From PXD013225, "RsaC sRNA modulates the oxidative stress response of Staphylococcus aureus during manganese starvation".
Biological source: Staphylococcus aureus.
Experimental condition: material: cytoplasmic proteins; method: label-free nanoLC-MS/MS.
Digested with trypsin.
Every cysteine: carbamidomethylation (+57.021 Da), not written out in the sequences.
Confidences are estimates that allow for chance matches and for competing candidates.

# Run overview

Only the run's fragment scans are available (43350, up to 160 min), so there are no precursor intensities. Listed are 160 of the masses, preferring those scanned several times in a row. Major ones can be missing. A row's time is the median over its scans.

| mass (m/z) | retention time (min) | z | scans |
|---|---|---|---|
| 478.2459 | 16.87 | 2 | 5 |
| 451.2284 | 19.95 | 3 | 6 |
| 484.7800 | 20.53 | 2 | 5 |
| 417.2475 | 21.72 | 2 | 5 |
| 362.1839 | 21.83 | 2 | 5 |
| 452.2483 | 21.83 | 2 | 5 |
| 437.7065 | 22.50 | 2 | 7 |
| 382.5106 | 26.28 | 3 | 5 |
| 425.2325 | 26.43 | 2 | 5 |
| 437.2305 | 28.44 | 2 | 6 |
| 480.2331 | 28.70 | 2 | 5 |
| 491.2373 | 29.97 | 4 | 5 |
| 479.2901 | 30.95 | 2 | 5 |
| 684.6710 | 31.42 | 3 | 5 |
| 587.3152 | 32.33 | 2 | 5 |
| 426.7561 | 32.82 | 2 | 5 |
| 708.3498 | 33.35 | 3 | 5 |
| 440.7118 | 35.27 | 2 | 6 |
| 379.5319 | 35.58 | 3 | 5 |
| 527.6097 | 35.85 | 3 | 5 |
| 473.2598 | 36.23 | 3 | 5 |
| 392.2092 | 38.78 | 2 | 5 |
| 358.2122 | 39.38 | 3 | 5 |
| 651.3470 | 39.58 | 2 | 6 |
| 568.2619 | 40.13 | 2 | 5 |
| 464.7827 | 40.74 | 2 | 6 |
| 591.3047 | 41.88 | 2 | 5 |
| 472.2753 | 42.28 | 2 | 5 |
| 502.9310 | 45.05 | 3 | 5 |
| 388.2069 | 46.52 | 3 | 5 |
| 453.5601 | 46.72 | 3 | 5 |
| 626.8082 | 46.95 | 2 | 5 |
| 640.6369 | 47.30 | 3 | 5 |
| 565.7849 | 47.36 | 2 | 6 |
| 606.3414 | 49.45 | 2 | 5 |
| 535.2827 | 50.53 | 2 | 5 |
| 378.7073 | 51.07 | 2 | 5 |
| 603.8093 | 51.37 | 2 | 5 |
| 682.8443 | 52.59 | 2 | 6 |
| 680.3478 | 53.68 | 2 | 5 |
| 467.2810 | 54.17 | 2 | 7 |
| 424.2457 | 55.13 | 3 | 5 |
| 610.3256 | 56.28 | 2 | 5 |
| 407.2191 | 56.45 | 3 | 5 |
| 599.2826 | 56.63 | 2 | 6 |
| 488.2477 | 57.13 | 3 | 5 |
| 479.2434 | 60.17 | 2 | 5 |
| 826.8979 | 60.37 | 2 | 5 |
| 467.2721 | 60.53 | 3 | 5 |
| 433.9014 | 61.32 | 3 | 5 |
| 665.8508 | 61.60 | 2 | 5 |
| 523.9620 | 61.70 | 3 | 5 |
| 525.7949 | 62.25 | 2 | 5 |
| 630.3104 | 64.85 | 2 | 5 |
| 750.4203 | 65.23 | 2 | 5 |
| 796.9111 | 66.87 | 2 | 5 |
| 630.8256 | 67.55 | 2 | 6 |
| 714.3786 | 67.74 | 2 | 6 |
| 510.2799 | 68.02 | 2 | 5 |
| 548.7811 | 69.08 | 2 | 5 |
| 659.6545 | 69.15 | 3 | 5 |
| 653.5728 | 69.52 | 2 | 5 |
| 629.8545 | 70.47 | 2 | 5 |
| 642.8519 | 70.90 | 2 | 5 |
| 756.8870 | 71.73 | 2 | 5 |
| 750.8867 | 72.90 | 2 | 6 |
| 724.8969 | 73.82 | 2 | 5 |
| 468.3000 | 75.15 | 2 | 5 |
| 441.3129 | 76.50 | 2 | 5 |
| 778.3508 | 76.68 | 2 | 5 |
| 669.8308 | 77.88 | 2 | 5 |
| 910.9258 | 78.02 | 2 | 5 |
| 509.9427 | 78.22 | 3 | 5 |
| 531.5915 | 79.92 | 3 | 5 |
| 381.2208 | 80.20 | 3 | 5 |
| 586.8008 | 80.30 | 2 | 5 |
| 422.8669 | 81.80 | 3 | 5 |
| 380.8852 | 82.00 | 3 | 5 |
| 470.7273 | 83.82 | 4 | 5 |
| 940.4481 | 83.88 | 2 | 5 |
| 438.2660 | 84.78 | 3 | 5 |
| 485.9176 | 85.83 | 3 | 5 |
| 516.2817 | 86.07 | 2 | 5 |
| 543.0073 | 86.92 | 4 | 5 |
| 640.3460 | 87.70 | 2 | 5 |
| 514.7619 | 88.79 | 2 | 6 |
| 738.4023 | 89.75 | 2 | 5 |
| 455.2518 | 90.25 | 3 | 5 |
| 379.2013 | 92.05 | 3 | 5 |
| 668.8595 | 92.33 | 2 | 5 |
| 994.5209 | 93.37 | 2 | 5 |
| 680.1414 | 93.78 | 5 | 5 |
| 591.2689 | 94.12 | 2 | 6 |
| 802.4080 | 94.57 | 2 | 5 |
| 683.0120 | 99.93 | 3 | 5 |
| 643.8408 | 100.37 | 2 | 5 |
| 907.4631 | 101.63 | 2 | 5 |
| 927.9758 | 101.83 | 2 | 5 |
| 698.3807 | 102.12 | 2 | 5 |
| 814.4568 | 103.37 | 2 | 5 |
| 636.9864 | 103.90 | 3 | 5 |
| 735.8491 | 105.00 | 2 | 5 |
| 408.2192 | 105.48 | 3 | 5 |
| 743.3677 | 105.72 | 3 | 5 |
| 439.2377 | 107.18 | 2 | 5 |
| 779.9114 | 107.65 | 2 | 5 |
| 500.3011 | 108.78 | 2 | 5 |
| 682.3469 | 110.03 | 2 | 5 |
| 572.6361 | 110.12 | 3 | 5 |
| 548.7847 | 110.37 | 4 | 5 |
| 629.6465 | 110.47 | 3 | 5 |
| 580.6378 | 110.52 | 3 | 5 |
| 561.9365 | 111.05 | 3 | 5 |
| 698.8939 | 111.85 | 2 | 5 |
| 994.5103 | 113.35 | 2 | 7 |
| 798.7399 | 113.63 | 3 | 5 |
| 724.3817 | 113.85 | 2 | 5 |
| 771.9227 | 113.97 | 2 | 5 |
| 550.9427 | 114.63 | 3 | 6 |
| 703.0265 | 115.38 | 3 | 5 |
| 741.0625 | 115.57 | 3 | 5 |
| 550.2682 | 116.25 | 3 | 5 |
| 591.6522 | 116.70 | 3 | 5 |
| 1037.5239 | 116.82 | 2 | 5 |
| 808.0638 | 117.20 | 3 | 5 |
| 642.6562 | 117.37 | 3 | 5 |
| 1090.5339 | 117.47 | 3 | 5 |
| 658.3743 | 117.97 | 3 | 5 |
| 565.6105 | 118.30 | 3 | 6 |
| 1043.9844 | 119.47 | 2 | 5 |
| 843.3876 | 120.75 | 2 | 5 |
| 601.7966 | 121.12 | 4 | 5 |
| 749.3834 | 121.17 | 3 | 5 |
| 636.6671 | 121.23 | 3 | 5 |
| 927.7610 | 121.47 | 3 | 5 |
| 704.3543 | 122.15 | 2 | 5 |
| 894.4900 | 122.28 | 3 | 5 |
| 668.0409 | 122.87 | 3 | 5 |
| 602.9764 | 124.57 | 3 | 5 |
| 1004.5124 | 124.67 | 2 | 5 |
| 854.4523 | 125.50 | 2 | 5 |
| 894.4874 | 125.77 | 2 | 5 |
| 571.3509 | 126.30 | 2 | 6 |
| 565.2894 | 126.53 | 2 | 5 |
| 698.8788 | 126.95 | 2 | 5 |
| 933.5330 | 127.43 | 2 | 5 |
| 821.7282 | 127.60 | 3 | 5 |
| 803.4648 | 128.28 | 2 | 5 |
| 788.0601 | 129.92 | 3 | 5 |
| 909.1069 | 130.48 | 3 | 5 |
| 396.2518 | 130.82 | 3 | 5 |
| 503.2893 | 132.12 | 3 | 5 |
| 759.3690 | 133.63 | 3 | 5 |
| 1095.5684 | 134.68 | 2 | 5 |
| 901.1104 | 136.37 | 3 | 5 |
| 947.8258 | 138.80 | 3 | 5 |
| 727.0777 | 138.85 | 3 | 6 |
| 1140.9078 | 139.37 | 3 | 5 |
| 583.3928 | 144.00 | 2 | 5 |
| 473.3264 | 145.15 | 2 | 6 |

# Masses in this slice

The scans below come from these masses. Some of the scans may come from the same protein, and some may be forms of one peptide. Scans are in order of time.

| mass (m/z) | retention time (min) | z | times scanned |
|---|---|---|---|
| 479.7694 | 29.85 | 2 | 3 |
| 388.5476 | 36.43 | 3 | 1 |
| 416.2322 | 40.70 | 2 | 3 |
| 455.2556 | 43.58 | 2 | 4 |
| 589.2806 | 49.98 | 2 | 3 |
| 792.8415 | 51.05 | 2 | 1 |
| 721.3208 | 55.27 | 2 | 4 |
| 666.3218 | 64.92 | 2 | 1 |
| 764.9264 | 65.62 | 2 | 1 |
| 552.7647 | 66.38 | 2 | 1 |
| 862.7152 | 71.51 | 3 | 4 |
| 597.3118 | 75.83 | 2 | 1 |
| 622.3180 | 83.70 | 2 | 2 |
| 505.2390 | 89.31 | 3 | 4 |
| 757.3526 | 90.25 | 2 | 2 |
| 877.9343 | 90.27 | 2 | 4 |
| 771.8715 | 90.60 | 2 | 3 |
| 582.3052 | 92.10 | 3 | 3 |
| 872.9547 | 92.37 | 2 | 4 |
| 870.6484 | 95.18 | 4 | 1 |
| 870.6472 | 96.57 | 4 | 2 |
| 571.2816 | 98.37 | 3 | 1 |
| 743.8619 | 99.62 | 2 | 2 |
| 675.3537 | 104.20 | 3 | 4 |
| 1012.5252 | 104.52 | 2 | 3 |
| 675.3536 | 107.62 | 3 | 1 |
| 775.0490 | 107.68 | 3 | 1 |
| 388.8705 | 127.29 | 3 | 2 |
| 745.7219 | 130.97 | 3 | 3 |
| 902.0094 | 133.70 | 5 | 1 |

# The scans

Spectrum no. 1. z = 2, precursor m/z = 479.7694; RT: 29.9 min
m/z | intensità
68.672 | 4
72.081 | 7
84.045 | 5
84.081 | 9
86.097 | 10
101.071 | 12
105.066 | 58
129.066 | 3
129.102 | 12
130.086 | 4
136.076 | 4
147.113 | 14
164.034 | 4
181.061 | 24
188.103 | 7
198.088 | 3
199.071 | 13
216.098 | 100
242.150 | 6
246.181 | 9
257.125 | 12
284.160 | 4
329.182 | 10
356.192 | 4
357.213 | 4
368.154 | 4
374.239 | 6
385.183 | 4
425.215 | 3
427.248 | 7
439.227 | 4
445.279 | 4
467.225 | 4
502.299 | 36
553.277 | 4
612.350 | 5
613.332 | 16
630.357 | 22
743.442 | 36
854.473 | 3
Top candidate: SQLQGAQVK - 99%
From: UDP-N-acetylglucosamine 1-carboxyvinyltransferase 1 (murA1, Q931H5)
Peaks accounted for:
72.081  Imm-V
84.045  Imm-Q-NH3
84.081  Imm-K-NH3
86.097  Imm-L/I
101.071  Imm-Q
129.066  GA internal
129.102  y1-H2O
130.086  y1-NH3
147.113  y1
188.103  a2
198.088  b2-H2O
199.071  b2-NH3
216.098  b2
242.150  QL internal
246.181  y2
257.125  QGA internal
329.182  b3
356.192  GAQV internal
357.213  y3-NH3
374.239  y3
385.183  QGAQ internal
439.227  b4-H2O
445.279  y4
502.299  y5
613.332  y6-NH3
630.357  y6
743.442  y7
854.473  y8-NH3

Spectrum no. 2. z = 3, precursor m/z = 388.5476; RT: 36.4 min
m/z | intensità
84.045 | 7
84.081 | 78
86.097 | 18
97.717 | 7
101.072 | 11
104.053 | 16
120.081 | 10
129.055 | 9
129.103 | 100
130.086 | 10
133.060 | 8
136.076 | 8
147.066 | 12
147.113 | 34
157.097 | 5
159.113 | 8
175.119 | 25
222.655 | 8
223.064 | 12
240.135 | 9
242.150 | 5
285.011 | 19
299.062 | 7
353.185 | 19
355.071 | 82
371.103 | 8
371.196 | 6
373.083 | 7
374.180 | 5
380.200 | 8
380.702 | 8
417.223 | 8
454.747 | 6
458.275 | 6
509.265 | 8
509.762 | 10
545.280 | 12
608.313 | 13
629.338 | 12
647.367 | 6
Top candidate: KQFSKQQNR - 90%
From: DEAD-box ATP-dependent RNA helicase CshB (cshB, A0A6G4Q2H8)
Peaks accounted for:
84.045  Imm-Q-NH3
84.081  Imm-K-NH3
101.072  Imm-Q
120.081  b2-H2O++
175.119  y1
240.135  b2-NH3
380.702  y6++
417.223  y3
509.265  y8-H2O++
509.762  y8-NH3++
545.280  y4

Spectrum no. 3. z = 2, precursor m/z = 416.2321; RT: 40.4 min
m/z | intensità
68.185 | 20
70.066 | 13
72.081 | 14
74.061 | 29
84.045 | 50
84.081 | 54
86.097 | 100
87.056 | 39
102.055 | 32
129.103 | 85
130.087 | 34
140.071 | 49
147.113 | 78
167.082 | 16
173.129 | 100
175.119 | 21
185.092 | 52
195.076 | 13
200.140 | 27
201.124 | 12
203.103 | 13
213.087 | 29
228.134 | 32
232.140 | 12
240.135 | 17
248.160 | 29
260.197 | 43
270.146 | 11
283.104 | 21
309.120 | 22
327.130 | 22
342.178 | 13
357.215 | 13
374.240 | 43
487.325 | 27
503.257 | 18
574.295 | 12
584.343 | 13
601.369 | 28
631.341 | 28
Top candidate: ETNLNIK - 90%
Peaks accounted for:
74.061  Imm-T
84.045  Imm-E-H2O
84.081  Imm-K-NH3
86.097  Imm-L/I
87.056  Imm-N
102.055  a1
129.103  y1-H2O
130.087  y1-NH3
147.113  y1
203.103  a2
213.087  b2-H2O
260.197  y2
327.130  b3-H2O
342.178  NLN internal
357.215  y3-NH3
374.240  y3
487.325  y4
584.343  y5-NH3
601.369  y5

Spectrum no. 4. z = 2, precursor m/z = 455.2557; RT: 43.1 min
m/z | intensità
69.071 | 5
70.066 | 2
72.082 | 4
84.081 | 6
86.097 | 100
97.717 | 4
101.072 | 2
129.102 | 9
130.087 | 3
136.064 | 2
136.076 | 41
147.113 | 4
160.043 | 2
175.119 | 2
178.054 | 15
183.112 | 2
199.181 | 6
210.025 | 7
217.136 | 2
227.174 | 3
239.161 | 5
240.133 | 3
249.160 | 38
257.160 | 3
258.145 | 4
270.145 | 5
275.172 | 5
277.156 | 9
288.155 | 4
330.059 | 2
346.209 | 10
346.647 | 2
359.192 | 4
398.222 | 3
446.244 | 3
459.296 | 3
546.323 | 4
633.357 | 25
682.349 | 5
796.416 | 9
Top candidate: IYSSIAQK - 99%
From: Iron-sulfur cluster carrier protein (apbC, A0A166K722)
Peaks accounted for:
84.081  Imm-K-NH3
86.097  Imm-L/I
101.072  Imm-Q
129.102  y1-H2O
130.087  y1-NH3
136.076  Imm-Y
147.113  y1
249.160  a2
257.160  y2-H2O
258.145  y2-NH3
270.145  SSI-H2O internal
275.172  y2
277.156  b2
288.155  SSI internal
346.209  y3
359.192  SSIA internal
459.296  y4
546.323  y5
633.357  y6
796.416  y7

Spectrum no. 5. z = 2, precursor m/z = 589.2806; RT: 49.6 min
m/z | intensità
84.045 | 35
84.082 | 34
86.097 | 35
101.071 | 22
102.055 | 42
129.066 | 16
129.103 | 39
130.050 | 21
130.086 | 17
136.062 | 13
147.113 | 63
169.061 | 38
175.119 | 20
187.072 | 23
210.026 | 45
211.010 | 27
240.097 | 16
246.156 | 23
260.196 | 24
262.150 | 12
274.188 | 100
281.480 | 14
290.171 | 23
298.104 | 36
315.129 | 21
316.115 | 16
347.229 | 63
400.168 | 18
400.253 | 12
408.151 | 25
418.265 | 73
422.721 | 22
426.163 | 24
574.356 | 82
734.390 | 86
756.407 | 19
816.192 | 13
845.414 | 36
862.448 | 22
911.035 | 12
Top candidate: EGEQCGVASLK - 99%
From: Uncharacterized protein SAV1921 (SAV1921, Q99SW6)
Peaks accounted for:
84.045  Imm-E-H2O
84.082  Imm-K-NH3
86.097  Imm-L/I
101.071  Imm-Q
102.055  a1
129.103  y1-H2O
130.086  y1-NH3
147.113  y1
169.061  b2-H2O
187.072  b2
260.196  y2
298.104  b3-H2O
315.129  GEQ internal
316.115  b3
347.229  y3
400.253  y4-H2O
418.265  y4
422.721  y8-H2O++
426.163  b4-H2O
574.356  y6
734.390  y7
845.414  y8-NH3
862.448  y8

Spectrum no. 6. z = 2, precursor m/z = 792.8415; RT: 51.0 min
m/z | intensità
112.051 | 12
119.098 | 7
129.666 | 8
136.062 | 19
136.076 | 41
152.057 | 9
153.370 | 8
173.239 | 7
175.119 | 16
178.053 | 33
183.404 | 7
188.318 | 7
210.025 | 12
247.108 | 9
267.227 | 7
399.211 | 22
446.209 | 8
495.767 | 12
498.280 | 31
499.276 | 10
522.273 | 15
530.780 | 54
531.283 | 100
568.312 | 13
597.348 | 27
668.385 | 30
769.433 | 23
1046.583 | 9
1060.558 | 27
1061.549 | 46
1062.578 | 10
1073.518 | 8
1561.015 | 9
Top candidate: unknown

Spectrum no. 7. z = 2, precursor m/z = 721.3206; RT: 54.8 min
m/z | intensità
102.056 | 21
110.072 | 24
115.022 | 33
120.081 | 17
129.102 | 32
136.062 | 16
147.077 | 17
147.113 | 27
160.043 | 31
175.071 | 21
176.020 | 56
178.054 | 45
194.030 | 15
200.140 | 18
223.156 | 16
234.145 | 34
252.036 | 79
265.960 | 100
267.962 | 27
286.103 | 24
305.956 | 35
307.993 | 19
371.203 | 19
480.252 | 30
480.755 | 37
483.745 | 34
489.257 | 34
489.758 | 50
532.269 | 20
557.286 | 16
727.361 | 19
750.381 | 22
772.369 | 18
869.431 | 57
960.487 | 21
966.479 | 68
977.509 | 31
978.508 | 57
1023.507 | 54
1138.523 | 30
Top candidate: SSEDGPPTNWHSK - 99%
From: Alpha,alpha-phosphotrehalase (QU38_03490, A0AA40MK91)
Peaks accounted for:
102.056  Imm-E
110.072  Imm-H
129.102  y1-H2O
147.077  a2
147.113  y1
175.071  b2
234.145  y2
286.103  b3-H2O
371.203  y3
483.745  y8++
557.286  y4
772.369  y6
869.431  y7
966.479  y8
1023.507  y9
1138.523  y10

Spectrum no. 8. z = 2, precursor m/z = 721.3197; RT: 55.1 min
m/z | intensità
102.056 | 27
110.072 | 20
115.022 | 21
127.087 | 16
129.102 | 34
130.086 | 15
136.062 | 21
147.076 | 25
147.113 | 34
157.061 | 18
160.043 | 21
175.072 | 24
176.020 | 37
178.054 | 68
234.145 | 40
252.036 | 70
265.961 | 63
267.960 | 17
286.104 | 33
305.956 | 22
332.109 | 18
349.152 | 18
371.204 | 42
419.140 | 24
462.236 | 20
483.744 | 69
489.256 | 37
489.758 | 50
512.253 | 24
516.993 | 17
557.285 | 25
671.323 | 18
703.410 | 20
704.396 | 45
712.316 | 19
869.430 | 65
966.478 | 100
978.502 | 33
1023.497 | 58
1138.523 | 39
Same precursor as scan 7 and at about the same time. The peaks in common include that scan's y2, y3, y4, y7, y8, y8++, y9 and y10.
Top candidate: SSEDGPPTNWHSK - 99%
From: Alpha,alpha-phosphotrehalase (QU38_03490, A0AA40MK91)
Peaks accounted for:
102.056  Imm-E
110.072  Imm-H
129.102  y1-H2O
130.086  y1-NH3
147.076  a2
147.113  y1
157.061  b2-H2O
175.072  b2
234.145  y2
286.104  b3-H2O
332.109  SED internal
371.204  y3
419.140  b4
483.744  y8++
512.253  y9++
557.285  y4
671.323  y5
712.316  p-H2O++
869.430  y7
966.478  y8
1023.497  y9
1138.523  y10

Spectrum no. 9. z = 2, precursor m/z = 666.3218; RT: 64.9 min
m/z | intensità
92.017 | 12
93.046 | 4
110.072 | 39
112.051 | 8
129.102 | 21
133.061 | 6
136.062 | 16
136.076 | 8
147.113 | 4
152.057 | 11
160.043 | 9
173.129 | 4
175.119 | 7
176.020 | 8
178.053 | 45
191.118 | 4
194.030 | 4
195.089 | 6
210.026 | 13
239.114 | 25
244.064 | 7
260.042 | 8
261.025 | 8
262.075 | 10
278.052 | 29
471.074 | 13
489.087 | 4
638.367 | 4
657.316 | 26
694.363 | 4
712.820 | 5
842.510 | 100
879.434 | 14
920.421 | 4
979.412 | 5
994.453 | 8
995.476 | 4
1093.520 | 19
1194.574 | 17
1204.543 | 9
Top candidate: HTVN(+0.98)GQENLYR - 99%
From: Elastin-binding protein EbpS (ebpS, Q99U09)
Peaks accounted for:
110.072  Imm-H
136.076  Imm-Y
175.119  y1
239.114  b2
657.316  p-H2O++
694.363  y5
879.434  y7
994.453  b9
1093.520  y9
1194.574  y10

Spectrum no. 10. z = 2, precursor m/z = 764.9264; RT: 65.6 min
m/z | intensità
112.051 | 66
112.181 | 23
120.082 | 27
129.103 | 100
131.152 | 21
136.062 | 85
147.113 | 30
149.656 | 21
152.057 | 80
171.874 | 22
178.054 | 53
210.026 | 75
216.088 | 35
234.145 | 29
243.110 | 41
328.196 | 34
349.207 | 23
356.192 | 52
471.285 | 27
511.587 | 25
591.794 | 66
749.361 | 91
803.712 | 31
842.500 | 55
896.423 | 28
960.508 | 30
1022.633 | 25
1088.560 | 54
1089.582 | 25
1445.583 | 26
Top candidate: KGAAIGAGTAGLAGGAASK - 90%
From: Elastin-binding protein EbpS (ebpS, Q99U09)
Peaks accounted for:
129.103  y1-H2O
147.113  y1
234.145  y2
328.196  b4
960.508  y12
1088.560  y14

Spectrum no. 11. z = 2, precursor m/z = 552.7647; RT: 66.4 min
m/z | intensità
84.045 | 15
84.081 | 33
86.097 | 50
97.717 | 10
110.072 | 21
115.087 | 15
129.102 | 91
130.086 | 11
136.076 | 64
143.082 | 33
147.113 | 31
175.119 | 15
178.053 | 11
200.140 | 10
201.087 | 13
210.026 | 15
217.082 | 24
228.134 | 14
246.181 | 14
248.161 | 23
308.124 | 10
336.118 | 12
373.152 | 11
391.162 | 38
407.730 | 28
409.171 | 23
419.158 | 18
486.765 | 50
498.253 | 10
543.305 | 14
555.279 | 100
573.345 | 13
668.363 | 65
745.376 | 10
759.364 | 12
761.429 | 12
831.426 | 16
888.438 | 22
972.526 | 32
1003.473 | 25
Top candidate: TN(+0.98)GYIGSYTK - 99%
From: Uncharacterized protein SAV1921 (SAV1921, Q99SW6)
Peaks accounted for:
84.081  Imm-K-NH3
86.097  Imm-L/I
129.102  y1-H2O
130.086  y1-NH3
136.076  Imm-Y
147.113  y1
217.082  b2
248.161  y2
308.124  GSY internal
336.118  N(+0.98)GY internal
409.171  GSYT internal
419.158  b4-H2O
498.253  y4
555.279  y5
668.363  y6
831.426  y7
1003.473  y9

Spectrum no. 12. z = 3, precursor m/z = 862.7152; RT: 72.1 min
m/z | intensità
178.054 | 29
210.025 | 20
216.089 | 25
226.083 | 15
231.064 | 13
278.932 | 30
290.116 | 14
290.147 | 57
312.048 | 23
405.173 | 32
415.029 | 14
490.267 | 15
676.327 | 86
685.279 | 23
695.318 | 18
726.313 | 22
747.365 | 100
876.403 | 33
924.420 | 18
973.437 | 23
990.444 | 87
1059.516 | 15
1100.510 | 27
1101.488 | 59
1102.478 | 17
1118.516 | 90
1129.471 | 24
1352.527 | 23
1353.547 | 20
Top candidate: QVHNESQTSEDNVQNEAGTIDDR - 90%
From: Elastin-binding protein EbpS (ebpS, Q99U09)
Peaks accounted for:
231.064  DD internal
290.147  y2
405.173  y3
676.327  y6
685.279  b12++
695.318  b6
726.313  b13-NH3++
747.365  y7
876.403  y8
924.420  b8
973.437  y9-NH3
990.444  y9
1100.510  y10-H2O
1101.488  y10-NH3
1102.478  y20-H2O++
1118.516  y10
1352.527  b12-NH3

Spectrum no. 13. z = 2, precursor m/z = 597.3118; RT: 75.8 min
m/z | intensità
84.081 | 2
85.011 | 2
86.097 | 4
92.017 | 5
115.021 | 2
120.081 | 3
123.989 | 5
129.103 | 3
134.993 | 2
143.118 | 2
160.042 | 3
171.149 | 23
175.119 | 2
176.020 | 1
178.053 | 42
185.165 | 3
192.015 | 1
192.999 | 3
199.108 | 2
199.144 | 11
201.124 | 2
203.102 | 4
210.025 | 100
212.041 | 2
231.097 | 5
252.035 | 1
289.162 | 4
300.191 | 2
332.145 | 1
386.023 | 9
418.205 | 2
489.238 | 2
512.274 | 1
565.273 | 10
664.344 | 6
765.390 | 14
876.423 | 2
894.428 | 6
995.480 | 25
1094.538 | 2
Top candidate: VVTETVFENR - 99%
From: UDP-N-acetylglucosamine 1-carboxyvinyltransferase 1 (murA1, Q931H5)
Peaks accounted for:
120.081  Imm-F
171.149  a2
175.119  y1
199.144  b2
289.162  y2
300.191  b3
332.145  TET internal
418.205  y3
489.238  y8-H2O++
512.274  b5-H2O
565.273  y4
664.344  y5
765.390  y6
876.423  y7-H2O
894.428  y7
995.480  y8
1094.538  y9

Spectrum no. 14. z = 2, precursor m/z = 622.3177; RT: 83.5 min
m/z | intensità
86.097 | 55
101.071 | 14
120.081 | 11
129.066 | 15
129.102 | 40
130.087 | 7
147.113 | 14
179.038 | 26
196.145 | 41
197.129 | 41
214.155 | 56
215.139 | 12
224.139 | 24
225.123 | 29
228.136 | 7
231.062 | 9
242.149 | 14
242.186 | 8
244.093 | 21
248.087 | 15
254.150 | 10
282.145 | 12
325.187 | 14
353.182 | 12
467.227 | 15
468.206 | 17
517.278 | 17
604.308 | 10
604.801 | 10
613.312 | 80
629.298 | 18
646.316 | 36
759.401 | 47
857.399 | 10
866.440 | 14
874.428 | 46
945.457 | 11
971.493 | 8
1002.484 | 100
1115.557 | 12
Top candidate: QLGADIERIND - 99%
From: UDP-N-acetylglucosamine 1-carboxyvinyltransferase 1 (murA1, Q931H5)
Peaks accounted for:
86.097  Imm-L/I
101.071  a1
129.066  GA internal
214.155  a2
224.139  b2-H2O
225.123  b2-NH3
228.136  IN internal
231.062  y2-NH3
242.149  b2
244.093  GAD internal
248.087  y2
282.145  b3-NH3
353.182  b4-NH3
467.227  b5-H2O
468.206  b5-NH3
517.278  y4
613.312  p-H2O++
629.298  y5-NH3
646.316  y5
759.401  y6
857.399  y7-NH3
866.440  b8-NH3
874.428  y7
945.457  y8
1002.484  y9
1115.557  y10

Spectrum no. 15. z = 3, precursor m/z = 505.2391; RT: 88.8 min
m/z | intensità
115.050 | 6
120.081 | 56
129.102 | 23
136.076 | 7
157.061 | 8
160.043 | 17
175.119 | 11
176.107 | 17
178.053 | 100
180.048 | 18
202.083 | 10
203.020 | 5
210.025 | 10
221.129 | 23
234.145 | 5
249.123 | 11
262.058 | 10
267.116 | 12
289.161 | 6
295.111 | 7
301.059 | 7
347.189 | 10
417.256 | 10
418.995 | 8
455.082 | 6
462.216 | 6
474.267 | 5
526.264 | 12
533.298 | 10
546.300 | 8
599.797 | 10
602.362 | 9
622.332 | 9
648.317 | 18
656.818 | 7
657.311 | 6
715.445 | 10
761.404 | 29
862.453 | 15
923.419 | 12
Top candidate: SNNFKDDFEKNR - 99%
From: Elastin-binding protein EbpS (ebpS, Q99U09)
Peaks accounted for:
120.081  Imm-F
175.119  y1
202.083  b2
289.161  y2
347.189  y5++
417.256  y3
462.216  y7++
526.264  y8++
546.300  y4
599.797  y9++
656.818  y10++
923.419  y7

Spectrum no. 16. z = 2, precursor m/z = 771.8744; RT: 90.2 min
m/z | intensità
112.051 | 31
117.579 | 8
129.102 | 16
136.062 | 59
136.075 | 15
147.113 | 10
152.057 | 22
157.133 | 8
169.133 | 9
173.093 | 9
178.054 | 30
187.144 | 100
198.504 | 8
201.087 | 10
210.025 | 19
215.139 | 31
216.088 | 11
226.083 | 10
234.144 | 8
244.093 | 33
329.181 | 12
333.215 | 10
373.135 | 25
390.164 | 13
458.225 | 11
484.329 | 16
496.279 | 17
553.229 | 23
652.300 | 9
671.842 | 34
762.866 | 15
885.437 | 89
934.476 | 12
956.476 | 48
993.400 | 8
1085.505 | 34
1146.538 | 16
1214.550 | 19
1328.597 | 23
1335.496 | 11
Top candidate: TLNEEAPYEYVSK - 90%
From: UDP-N-acetylglucosamine 1-carboxyvinyltransferase 1 (murA1, Q931H5)
Peaks accounted for:
129.102  y1-H2O
136.075  Imm-Y
147.113  y1
173.093  EA-CO internal
187.144  a2
201.087  EA internal
215.139  b2
226.083  NE-H2O internal
234.144  y2
244.093  NE internal
329.181  b3
333.215  y3
373.135  NEE internal
390.164  PYE internal
458.225  b4
496.279  y4
553.229  PYEY internal
652.300  PYEYV internal
762.866  p-H2O++
885.437  y7
956.476  y8
1085.505  y9
1214.550  y10
1328.597  y11

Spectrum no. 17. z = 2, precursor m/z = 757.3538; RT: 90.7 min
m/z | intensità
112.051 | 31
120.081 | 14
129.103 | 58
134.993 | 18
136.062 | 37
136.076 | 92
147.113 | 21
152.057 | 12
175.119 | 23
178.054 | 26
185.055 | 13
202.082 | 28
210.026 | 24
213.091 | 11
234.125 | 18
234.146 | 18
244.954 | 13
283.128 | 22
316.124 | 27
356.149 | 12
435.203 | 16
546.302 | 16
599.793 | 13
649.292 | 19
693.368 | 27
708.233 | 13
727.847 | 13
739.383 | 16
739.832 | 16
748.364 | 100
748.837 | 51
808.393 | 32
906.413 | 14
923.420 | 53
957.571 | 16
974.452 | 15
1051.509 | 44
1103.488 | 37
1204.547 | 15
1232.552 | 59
The same neutral mass as scan 15, at another charge, but 2 min later. The peaks in common include scan 15's b2, y1, y4, y7 and y9++.
Top candidate: SNNFKDDFEKNR - 99%
From: Elastin-binding protein EbpS (ebpS, Q99U09)
Peaks accounted for:
120.081  Imm-F
175.119  y1
185.055  b2-NH3
202.082  b2
316.124  b3
546.302  y4
599.793  y9++
693.368  y5
748.837  p-NH3++
808.393  y6
923.420  y7
1051.509  y8

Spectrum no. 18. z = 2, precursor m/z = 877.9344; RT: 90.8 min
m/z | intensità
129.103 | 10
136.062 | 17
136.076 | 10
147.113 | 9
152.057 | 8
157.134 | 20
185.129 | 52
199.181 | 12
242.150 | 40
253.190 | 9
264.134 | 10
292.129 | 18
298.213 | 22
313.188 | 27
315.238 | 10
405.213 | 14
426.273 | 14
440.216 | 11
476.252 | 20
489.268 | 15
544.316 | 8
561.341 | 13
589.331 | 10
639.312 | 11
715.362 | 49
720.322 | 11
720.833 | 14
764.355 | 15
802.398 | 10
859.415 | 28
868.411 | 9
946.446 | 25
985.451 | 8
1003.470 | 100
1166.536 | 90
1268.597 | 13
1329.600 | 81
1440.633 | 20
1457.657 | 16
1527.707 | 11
Top candidate: IAIQYYGSGSPENVEK - 99%
From: Elastin-binding protein EbpS (ebpS, Q99U09)
Peaks accounted for:
129.103  y1-H2O
136.076  Imm-Y
147.113  y1
157.134  a2
185.129  b2
242.150  IQ internal
264.134  QY-CO internal
292.129  QY internal
298.213  b3
313.188  AIQ internal
405.213  IQY internal
426.273  b4
440.216  PENV internal
476.252  AIQY internal
489.268  y4
561.341  a5
589.331  b5
715.362  y6
720.322  y13-H2O++
802.398  y7
859.415  y8
946.446  y9
985.451  y10-H2O
1003.470  y10
1166.536  y11
1329.600  y12
1440.633  y13-NH3
1457.657  y13

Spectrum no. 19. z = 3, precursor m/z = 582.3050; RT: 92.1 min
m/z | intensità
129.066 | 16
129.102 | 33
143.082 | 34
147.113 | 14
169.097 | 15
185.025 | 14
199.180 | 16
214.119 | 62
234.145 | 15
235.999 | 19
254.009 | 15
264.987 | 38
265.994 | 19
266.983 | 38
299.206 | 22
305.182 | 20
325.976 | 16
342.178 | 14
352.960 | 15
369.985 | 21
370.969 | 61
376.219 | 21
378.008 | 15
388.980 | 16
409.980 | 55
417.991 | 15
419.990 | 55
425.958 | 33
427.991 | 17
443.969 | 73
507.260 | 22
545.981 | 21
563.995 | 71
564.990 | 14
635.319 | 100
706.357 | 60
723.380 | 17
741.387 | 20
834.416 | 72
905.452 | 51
Top candidate: AAAIGAGTAGVAGAAGAMAASK - 99%
From: a variant or close relative of Elastin-binding protein EbpS (ebpS, Q99U09)
Peaks accounted for:
129.066  GA internal
129.102  y1-H2O
143.082  b2
147.113  y1
214.119  b3
234.145  y2
305.182  y3
376.219  y4
507.260  y5
635.319  y7
706.357  y8
723.380  b10-H2O
741.387  b10
834.416  y10
905.452  y11

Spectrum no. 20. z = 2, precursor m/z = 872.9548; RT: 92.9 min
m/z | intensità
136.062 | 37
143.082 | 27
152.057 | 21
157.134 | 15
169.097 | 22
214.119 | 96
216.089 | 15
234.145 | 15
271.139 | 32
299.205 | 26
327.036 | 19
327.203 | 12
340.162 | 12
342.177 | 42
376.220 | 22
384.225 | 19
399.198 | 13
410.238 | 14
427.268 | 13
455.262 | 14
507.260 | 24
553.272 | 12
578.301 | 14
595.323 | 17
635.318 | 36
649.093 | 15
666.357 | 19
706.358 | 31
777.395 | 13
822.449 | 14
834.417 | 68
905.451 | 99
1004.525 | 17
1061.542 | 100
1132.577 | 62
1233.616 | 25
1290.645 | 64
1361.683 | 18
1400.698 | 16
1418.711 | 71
The same neutral mass as scan 19, in a different charge state. Recurring here: that scan's b3, y2, y4, y5, y7, y8, y10 and y11.
Top candidate: AAAIGAGTAGVAGAAGAMAASK - 99%
From: a variant or close relative of Elastin-binding protein EbpS (ebpS, Q99U09)
Peaks accounted for:
143.082  b2
214.119  b3
234.145  y2
271.139  AGAA internal
299.205  a4
327.203  b4
376.220  y4
384.225  b5
427.268  a6
455.262  b6
507.260  y5
578.301  y6
595.323  b8-H2O
635.318  y7
666.357  b9-H2O
706.358  y8
777.395  y9
822.449  b11-H2O
834.417  y10
905.451  y11
1004.525  y12
1061.542  y13
1132.577  y14
1233.616  y15
1290.645  y16
1361.683  y17
1400.698  y18-H2O
1418.711  y18

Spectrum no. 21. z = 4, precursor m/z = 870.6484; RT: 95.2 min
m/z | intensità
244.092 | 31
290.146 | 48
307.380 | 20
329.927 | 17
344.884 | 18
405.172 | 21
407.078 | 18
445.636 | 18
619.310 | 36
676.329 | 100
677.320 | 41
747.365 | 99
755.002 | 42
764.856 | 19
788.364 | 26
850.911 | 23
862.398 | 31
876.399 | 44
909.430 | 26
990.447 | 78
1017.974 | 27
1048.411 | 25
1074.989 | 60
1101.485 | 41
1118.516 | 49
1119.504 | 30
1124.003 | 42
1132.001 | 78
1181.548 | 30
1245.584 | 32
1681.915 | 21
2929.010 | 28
Relative to scan 12, the neutral mass is about 893.44 Da heavier. The peaks in common include scan 12's y2, y3, y6, y7, y8, y9 and y10. Moved by the same mass, divided by the ion's charge: scan 12's b12++ to 1132.001 (b20++ here).
Top candidate: DLATNHNKQVHNESQTSEDNVQNEAGTIDDR - 90%
From: Elastin-binding protein EbpS (ebpS, Q99U09)
Peaks accounted for:
244.092  NE internal
290.146  y2
405.172  y3
619.310  y5
676.329  y6
747.365  y7
755.002  b20+++
876.399  y8
909.430  b16++
990.447  y9
1074.989  b19++
1101.485  y10-NH3
1118.516  y10
1132.001  b20++
1181.548  b21++
1245.584  b22++

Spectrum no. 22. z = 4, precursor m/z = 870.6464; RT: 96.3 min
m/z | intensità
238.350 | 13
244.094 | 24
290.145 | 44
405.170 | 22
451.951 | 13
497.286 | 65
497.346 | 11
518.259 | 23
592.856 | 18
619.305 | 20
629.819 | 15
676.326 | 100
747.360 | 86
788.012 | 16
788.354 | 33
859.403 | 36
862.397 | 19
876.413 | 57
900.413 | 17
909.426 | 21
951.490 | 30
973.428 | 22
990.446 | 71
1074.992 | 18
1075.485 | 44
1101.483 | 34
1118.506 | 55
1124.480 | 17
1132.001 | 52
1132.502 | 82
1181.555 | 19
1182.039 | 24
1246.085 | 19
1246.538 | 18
Same precursor as scan 21. Shared peaks include that scan's y2, y3, y5, y6, y7, y8, y9 and y10.
Top candidate: DLATNHNKQVHNESQTSEDNVQNEAGTIDDR - 90%
From: Elastin-binding protein EbpS (ebpS, Q99U09)
Peaks accounted for:
244.094  NE internal
290.145  y2
405.170  y3
518.259  y4
619.305  y5
629.819  b11++
676.326  y6
747.360  y7
788.012  b21+++
788.354  y14++
876.413  y8
900.413  b16-H2O++
909.426  b16++
973.428  y9-NH3
990.446  y9
1074.992  b19++
1075.485  b19++ isotope
1101.483  y10-NH3
1118.506  y10
1132.001  b20++
1132.502  b20++ isotope
1181.555  b21++

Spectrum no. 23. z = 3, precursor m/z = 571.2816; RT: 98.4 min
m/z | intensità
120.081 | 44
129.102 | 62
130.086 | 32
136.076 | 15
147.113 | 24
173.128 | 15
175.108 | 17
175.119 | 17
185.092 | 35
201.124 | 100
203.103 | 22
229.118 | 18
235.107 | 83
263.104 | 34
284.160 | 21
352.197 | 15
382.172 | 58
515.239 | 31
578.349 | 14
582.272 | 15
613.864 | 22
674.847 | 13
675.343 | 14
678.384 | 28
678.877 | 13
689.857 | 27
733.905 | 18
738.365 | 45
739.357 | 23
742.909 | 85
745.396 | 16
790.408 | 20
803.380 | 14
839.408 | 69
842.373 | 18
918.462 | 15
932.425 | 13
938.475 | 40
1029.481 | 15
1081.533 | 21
Top candidate: DFAPSIYQSDDRLGK - 99%
From: Iron-sulfur cluster carrier protein (apbC, A0A166K722)
Peaks accounted for:
120.081  Imm-F
129.102  y1-H2O
130.086  y1-NH3
136.076  Imm-Y
147.113  y1
235.107  a2
263.104  b2
352.197  y6++
689.857  y12++
790.408  y7
918.462  y8
1081.533  y9

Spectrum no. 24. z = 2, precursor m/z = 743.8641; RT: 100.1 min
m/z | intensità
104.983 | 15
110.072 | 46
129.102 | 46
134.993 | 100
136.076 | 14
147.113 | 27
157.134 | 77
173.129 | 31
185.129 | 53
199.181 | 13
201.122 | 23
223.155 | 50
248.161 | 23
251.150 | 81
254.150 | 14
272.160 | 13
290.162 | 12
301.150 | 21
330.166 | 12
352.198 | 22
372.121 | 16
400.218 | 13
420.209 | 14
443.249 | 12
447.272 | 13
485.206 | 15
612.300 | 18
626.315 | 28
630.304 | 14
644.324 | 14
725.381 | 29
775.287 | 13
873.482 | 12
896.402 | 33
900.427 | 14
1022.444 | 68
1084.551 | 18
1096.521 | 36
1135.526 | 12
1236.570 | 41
Top candidate: HLTIPENFDGDTK - 99%
From: Uncharacterized protein SAV1921 (SAV1921, Q99SW6)
Peaks accounted for:
110.072  Imm-H
129.102  y1-H2O
147.113  y1
223.155  a2
248.161  y2
251.150  b2
352.198  b3
420.209  y4
447.272  b4-H2O
1022.444  y9
1135.526  y10
1236.570  y11

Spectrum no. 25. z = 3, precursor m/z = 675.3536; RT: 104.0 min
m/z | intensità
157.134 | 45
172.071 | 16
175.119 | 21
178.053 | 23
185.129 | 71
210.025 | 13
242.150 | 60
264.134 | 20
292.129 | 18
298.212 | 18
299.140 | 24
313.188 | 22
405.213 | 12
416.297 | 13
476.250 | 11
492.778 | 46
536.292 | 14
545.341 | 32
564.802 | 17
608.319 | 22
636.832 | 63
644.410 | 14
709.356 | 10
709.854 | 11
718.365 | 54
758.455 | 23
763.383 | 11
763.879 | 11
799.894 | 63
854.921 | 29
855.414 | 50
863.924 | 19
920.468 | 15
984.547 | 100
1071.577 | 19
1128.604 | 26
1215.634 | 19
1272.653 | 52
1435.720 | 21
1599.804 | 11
Compared with scan 18, the neutral mass is about 269.18 Da heavier. Shared peaks include scan 18's b2 and b3. Moved by the same mass: that scan's y1 to 416.297 (y3 here), y4 to 758.455 (y6 here), y6 to 984.547 (y8 here), y7 to 1071.577 (y9 here), y8 to 1128.604 (y10 here).
Top candidate: IAIQYYGSGSPENVEKIR - 99%
From: Elastin-binding protein EbpS (ebpS, Q99U09)
Peaks accounted for:
157.134  a2
175.119  y1
185.129  b2
242.150  IQ internal
264.134  QY-CO internal
292.129  QY internal
298.212  b3
313.188  AIQ internal
405.213  IQY internal
416.297  y3
476.250  AIQY internal
492.778  y8++
536.292  y9++
545.341  y4
564.802  y10++
608.319  y11++
636.832  y12++
644.410  y5
709.356  y13-H2O++
709.854  y13-NH3++
718.365  y13++
758.455  y6
799.894  y14++
854.921  y15-H2O++
855.414  y15-NH3++
863.924  y15++
920.468  y16++
984.547  y8
1071.577  y9
1128.604  y10
1215.634  y11
1272.653  y12
1435.720  y13

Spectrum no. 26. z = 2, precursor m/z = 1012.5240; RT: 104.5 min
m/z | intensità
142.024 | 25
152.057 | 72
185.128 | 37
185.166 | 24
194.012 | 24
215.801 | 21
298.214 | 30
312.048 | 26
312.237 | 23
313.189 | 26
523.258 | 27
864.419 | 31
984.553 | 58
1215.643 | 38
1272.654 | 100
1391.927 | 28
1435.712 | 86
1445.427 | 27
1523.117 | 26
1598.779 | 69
Same neutral mass as scan 25, in a different charge state. Recurring here: scan 25's b2, b3, y8, y11, y12 and y13.
Top candidate: IAIQYYGSGSPENVEKIR - 90%
From: Elastin-binding protein EbpS (ebpS, Q99U09)
Peaks accounted for:
185.128  b2
298.214  b3
313.189  AIQ internal
984.553  y8
1215.643  y11
1272.654  y12
1435.712  y13
1598.779  y14

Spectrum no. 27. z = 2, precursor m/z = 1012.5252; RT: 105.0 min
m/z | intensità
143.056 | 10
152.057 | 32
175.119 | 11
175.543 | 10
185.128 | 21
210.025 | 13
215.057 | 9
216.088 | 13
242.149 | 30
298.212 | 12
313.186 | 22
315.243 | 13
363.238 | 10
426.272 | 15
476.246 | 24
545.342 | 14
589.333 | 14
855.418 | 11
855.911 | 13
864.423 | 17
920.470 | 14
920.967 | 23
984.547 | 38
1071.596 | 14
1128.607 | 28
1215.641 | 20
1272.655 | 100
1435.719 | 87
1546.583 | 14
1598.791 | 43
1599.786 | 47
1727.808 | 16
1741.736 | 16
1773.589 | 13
The same precursor as scan 26 and at about the same time. Recurring here: scan 26's b2, b3, y8, y11, y12, y13 and y14.
Top candidate: IAIQYYGSGSPENVEKIR - 99%
From: Elastin-binding protein EbpS (ebpS, Q99U09)
Peaks accounted for:
175.119  y1
185.128  b2
242.149  IQ internal
298.212  b3
313.186  AIQ internal
426.272  b4
545.342  y4
589.333  b5
855.418  y15-NH3++
920.470  y16++
920.967  y16++ isotope
984.547  y8
1128.607  y10
1215.641  y11
1272.655  y12
1435.719  y13
1598.791  y14
1599.786  y14 isotope

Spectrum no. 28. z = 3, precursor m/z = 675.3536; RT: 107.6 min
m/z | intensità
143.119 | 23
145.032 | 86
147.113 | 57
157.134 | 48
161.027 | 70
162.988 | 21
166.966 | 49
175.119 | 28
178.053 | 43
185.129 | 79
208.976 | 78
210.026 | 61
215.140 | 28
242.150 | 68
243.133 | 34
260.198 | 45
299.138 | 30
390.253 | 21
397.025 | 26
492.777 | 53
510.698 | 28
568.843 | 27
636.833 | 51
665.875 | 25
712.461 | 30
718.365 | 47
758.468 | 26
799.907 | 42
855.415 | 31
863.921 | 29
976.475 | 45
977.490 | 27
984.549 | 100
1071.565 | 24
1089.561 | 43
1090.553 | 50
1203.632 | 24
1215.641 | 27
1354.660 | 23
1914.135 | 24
Same precursor as scan 25, but 4 min later. Shared peaks include scan 25's y8, y8++, y9, y11, y12++, y13++, y14++ and y15++.
Top candidate: IAIQYYGSGSPENVEKIR - 99%
From: Elastin-binding protein EbpS (ebpS, Q99U09)
Peaks accounted for:
157.134  a2
175.119  y1
185.129  b2
492.777  y8++
636.833  y12++
718.365  y13++
799.907  y14++
855.415  y15-NH3++
863.921  y15++
984.549  y8
1071.565  y9
1215.641  y11

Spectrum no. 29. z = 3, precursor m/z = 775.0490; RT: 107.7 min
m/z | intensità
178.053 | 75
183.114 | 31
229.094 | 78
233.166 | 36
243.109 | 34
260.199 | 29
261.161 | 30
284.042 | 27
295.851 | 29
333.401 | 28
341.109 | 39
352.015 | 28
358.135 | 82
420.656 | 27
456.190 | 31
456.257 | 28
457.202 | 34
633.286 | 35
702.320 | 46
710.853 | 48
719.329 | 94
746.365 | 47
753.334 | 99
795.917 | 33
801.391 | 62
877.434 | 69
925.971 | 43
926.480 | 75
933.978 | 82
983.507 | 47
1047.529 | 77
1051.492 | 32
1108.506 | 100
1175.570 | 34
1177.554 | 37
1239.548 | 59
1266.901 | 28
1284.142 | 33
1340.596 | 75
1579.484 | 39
Top candidate: NNEVLYGIN(+0.98)KEGEQCGVASLK - 85%
From: Uncharacterized protein SAV1921 (SAV1921, Q99SW6)
Peaks accounted for:
229.094  b2
260.199  y2
341.109  b3-NH3
358.135  b3
457.202  b4
702.320  y13-NH3++
710.853  y13++
877.434  y16++
933.978  y17++
983.507  y18++
1177.554  y11

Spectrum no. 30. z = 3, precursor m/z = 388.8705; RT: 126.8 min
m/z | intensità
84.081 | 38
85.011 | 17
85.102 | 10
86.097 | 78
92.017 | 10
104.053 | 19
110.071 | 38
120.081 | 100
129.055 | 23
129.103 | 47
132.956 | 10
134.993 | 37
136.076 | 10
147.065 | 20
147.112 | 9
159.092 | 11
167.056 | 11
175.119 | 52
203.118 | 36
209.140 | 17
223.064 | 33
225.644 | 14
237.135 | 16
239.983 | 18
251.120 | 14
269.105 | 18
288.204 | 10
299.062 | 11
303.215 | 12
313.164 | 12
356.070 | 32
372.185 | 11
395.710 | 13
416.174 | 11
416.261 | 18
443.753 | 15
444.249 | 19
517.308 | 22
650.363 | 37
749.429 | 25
Top candidate: FMHVAEFKR - 99%
From: UDP-N-acetylglucosamine 1-carboxyvinyltransferase 1 (murA1, Q931H5)
Peaks accounted for:
84.081  Imm-K-NH3
104.053  Imm-M
110.071  Imm-H
120.081  Imm-F
175.119  y1
225.644  y3++
251.120  a2
303.215  y2
416.174  b3
443.753  y7++
650.363  y5
749.429  y6

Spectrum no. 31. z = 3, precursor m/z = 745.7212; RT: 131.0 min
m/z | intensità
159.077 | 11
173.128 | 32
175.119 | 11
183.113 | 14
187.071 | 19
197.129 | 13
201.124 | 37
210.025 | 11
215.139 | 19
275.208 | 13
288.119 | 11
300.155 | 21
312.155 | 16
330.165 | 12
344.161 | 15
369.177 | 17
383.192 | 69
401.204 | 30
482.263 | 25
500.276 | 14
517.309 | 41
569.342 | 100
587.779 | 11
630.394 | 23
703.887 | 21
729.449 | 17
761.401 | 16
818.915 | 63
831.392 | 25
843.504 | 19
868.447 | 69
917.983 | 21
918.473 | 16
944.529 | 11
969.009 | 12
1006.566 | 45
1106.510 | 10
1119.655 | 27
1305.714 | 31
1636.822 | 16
Top candidate: no peptide assigned

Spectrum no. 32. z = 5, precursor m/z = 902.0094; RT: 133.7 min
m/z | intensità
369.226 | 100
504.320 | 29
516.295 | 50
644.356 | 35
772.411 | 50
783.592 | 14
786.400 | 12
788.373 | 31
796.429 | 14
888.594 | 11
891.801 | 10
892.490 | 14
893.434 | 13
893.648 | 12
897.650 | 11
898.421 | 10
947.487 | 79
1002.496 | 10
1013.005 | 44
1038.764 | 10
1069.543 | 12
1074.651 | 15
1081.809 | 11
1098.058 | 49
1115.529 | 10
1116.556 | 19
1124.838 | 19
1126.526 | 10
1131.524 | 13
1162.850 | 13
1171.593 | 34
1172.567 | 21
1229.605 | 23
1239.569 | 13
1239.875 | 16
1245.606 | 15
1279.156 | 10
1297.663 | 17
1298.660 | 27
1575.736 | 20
Top candidate: QSIDTNSHQDHTEDVEKDQSELEHQDTIENTEQQFPPR with an M+1 precursor - 55%
From: Elastin-binding protein EbpS (ebpS, Q99U09), if the peptide is right
Peaks accounted for:
369.226  y3
516.295  y4
644.356  y5
772.411  y6
1002.496  y8
1116.556  y9
1245.606  y10

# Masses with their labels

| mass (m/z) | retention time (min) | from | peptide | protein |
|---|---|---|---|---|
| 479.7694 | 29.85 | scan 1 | SQLQGAQVK | murA1 |
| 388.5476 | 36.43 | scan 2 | KQFSKQQNR | cshB |
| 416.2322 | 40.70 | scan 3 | ETNLNIK | - |
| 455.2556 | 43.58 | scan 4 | IYSSIAQK | apbC |
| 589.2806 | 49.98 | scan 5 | EGEQCGVASLK | SAV1921 |
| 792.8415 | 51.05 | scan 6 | unassigned | - |
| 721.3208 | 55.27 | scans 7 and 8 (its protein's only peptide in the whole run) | SSEDGPPTNWHSK | Alpha,alpha-phosphotrehalase (A0AA40MK91) (rests on one peptide) |
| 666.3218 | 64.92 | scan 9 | HTVN(+0.98)GQENLYR | ebpS |
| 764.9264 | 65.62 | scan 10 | KGAAIGAGTAGLAGGAASK | ebpS |
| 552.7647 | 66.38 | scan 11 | TN(+0.98)GYIGSYTK | SAV1921 |
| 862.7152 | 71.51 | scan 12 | QVHNESQTSEDNVQNEAGTIDDR | ebpS |
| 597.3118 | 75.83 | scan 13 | VVTETVFENR | murA1 |
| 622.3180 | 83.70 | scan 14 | QLGADIERIND | murA1 |
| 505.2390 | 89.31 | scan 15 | SNNFKDDFEKNR | ebpS |
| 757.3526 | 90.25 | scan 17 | SNNFKDDFEKNR | ebpS |
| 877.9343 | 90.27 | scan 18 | IAIQYYGSGSPENVEK | ebpS |
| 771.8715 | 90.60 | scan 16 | TLNEEAPYEYVSK | murA1 |
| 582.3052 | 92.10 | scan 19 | AAAIGAGTAGVAGAAGAMAASK | a variant or close relative of ebpS |
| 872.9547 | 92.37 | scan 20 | AAAIGAGTAGVAGAAGAMAASK | a variant or close relative of ebpS |
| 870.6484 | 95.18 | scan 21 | DLATNHNKQVHNESQTSEDNVQNEAGTIDDR | ebpS |
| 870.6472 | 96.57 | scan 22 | DLATNHNKQVHNESQTSEDNVQNEAGTIDDR | ebpS |
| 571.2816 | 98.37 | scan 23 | DFAPSIYQSDDRLGK | apbC |
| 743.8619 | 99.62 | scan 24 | HLTIPENFDGDTK | SAV1921 |
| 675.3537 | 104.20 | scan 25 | IAIQYYGSGSPENVEKIR | ebpS |
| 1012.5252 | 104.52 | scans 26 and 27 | IAIQYYGSGSPENVEKIR | ebpS |
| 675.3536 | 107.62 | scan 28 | IAIQYYGSGSPENVEKIR | ebpS |
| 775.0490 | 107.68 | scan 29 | NNEVLYGIN(+0.98)KEGEQCGVASLK | SAV1921 |
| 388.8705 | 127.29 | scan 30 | FMHVAEFKR | murA1 |
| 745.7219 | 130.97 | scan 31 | unassigned | - |
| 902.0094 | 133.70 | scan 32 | QSIDTNSHQDHTEDVEKDQSELEHQDTIENTEQQFPPR with an M+1 precursor (uncertain) | ebpS, if the peptide is right |

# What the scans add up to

- Scans 1, 13, 14, 16 and 30: 5 peptides of UDP-N-acetylglucosamine 1-carboxyvinyltransferase 1 (murA1, Q931H5). These scans cover residues 81-93, 325-343, 361-369 and 411-421 of its 421 residues.
- Scans 4 and 23: 2 peptides of Iron-sulfur cluster carrier protein (apbC, A0A166K722). These scans cover residues 325-347 of its 354 residues.
- Scans 5, 11, 24 and 29: 4 peptides of Uncharacterized protein SAV1921 (SAV1921, Q99SW6). These scans cover residues 2-11, 47-67 and 230-242 of its 342 residues.
- Scans 9, 10, 12, 15, 17, 18, 19, 20, 21, 22, 25, 26, 27 and 28: 8 peptides of Elastin-binding protein EbpS (ebpS, Q99U09) or of its close relatives. Scan 32 may belong here too.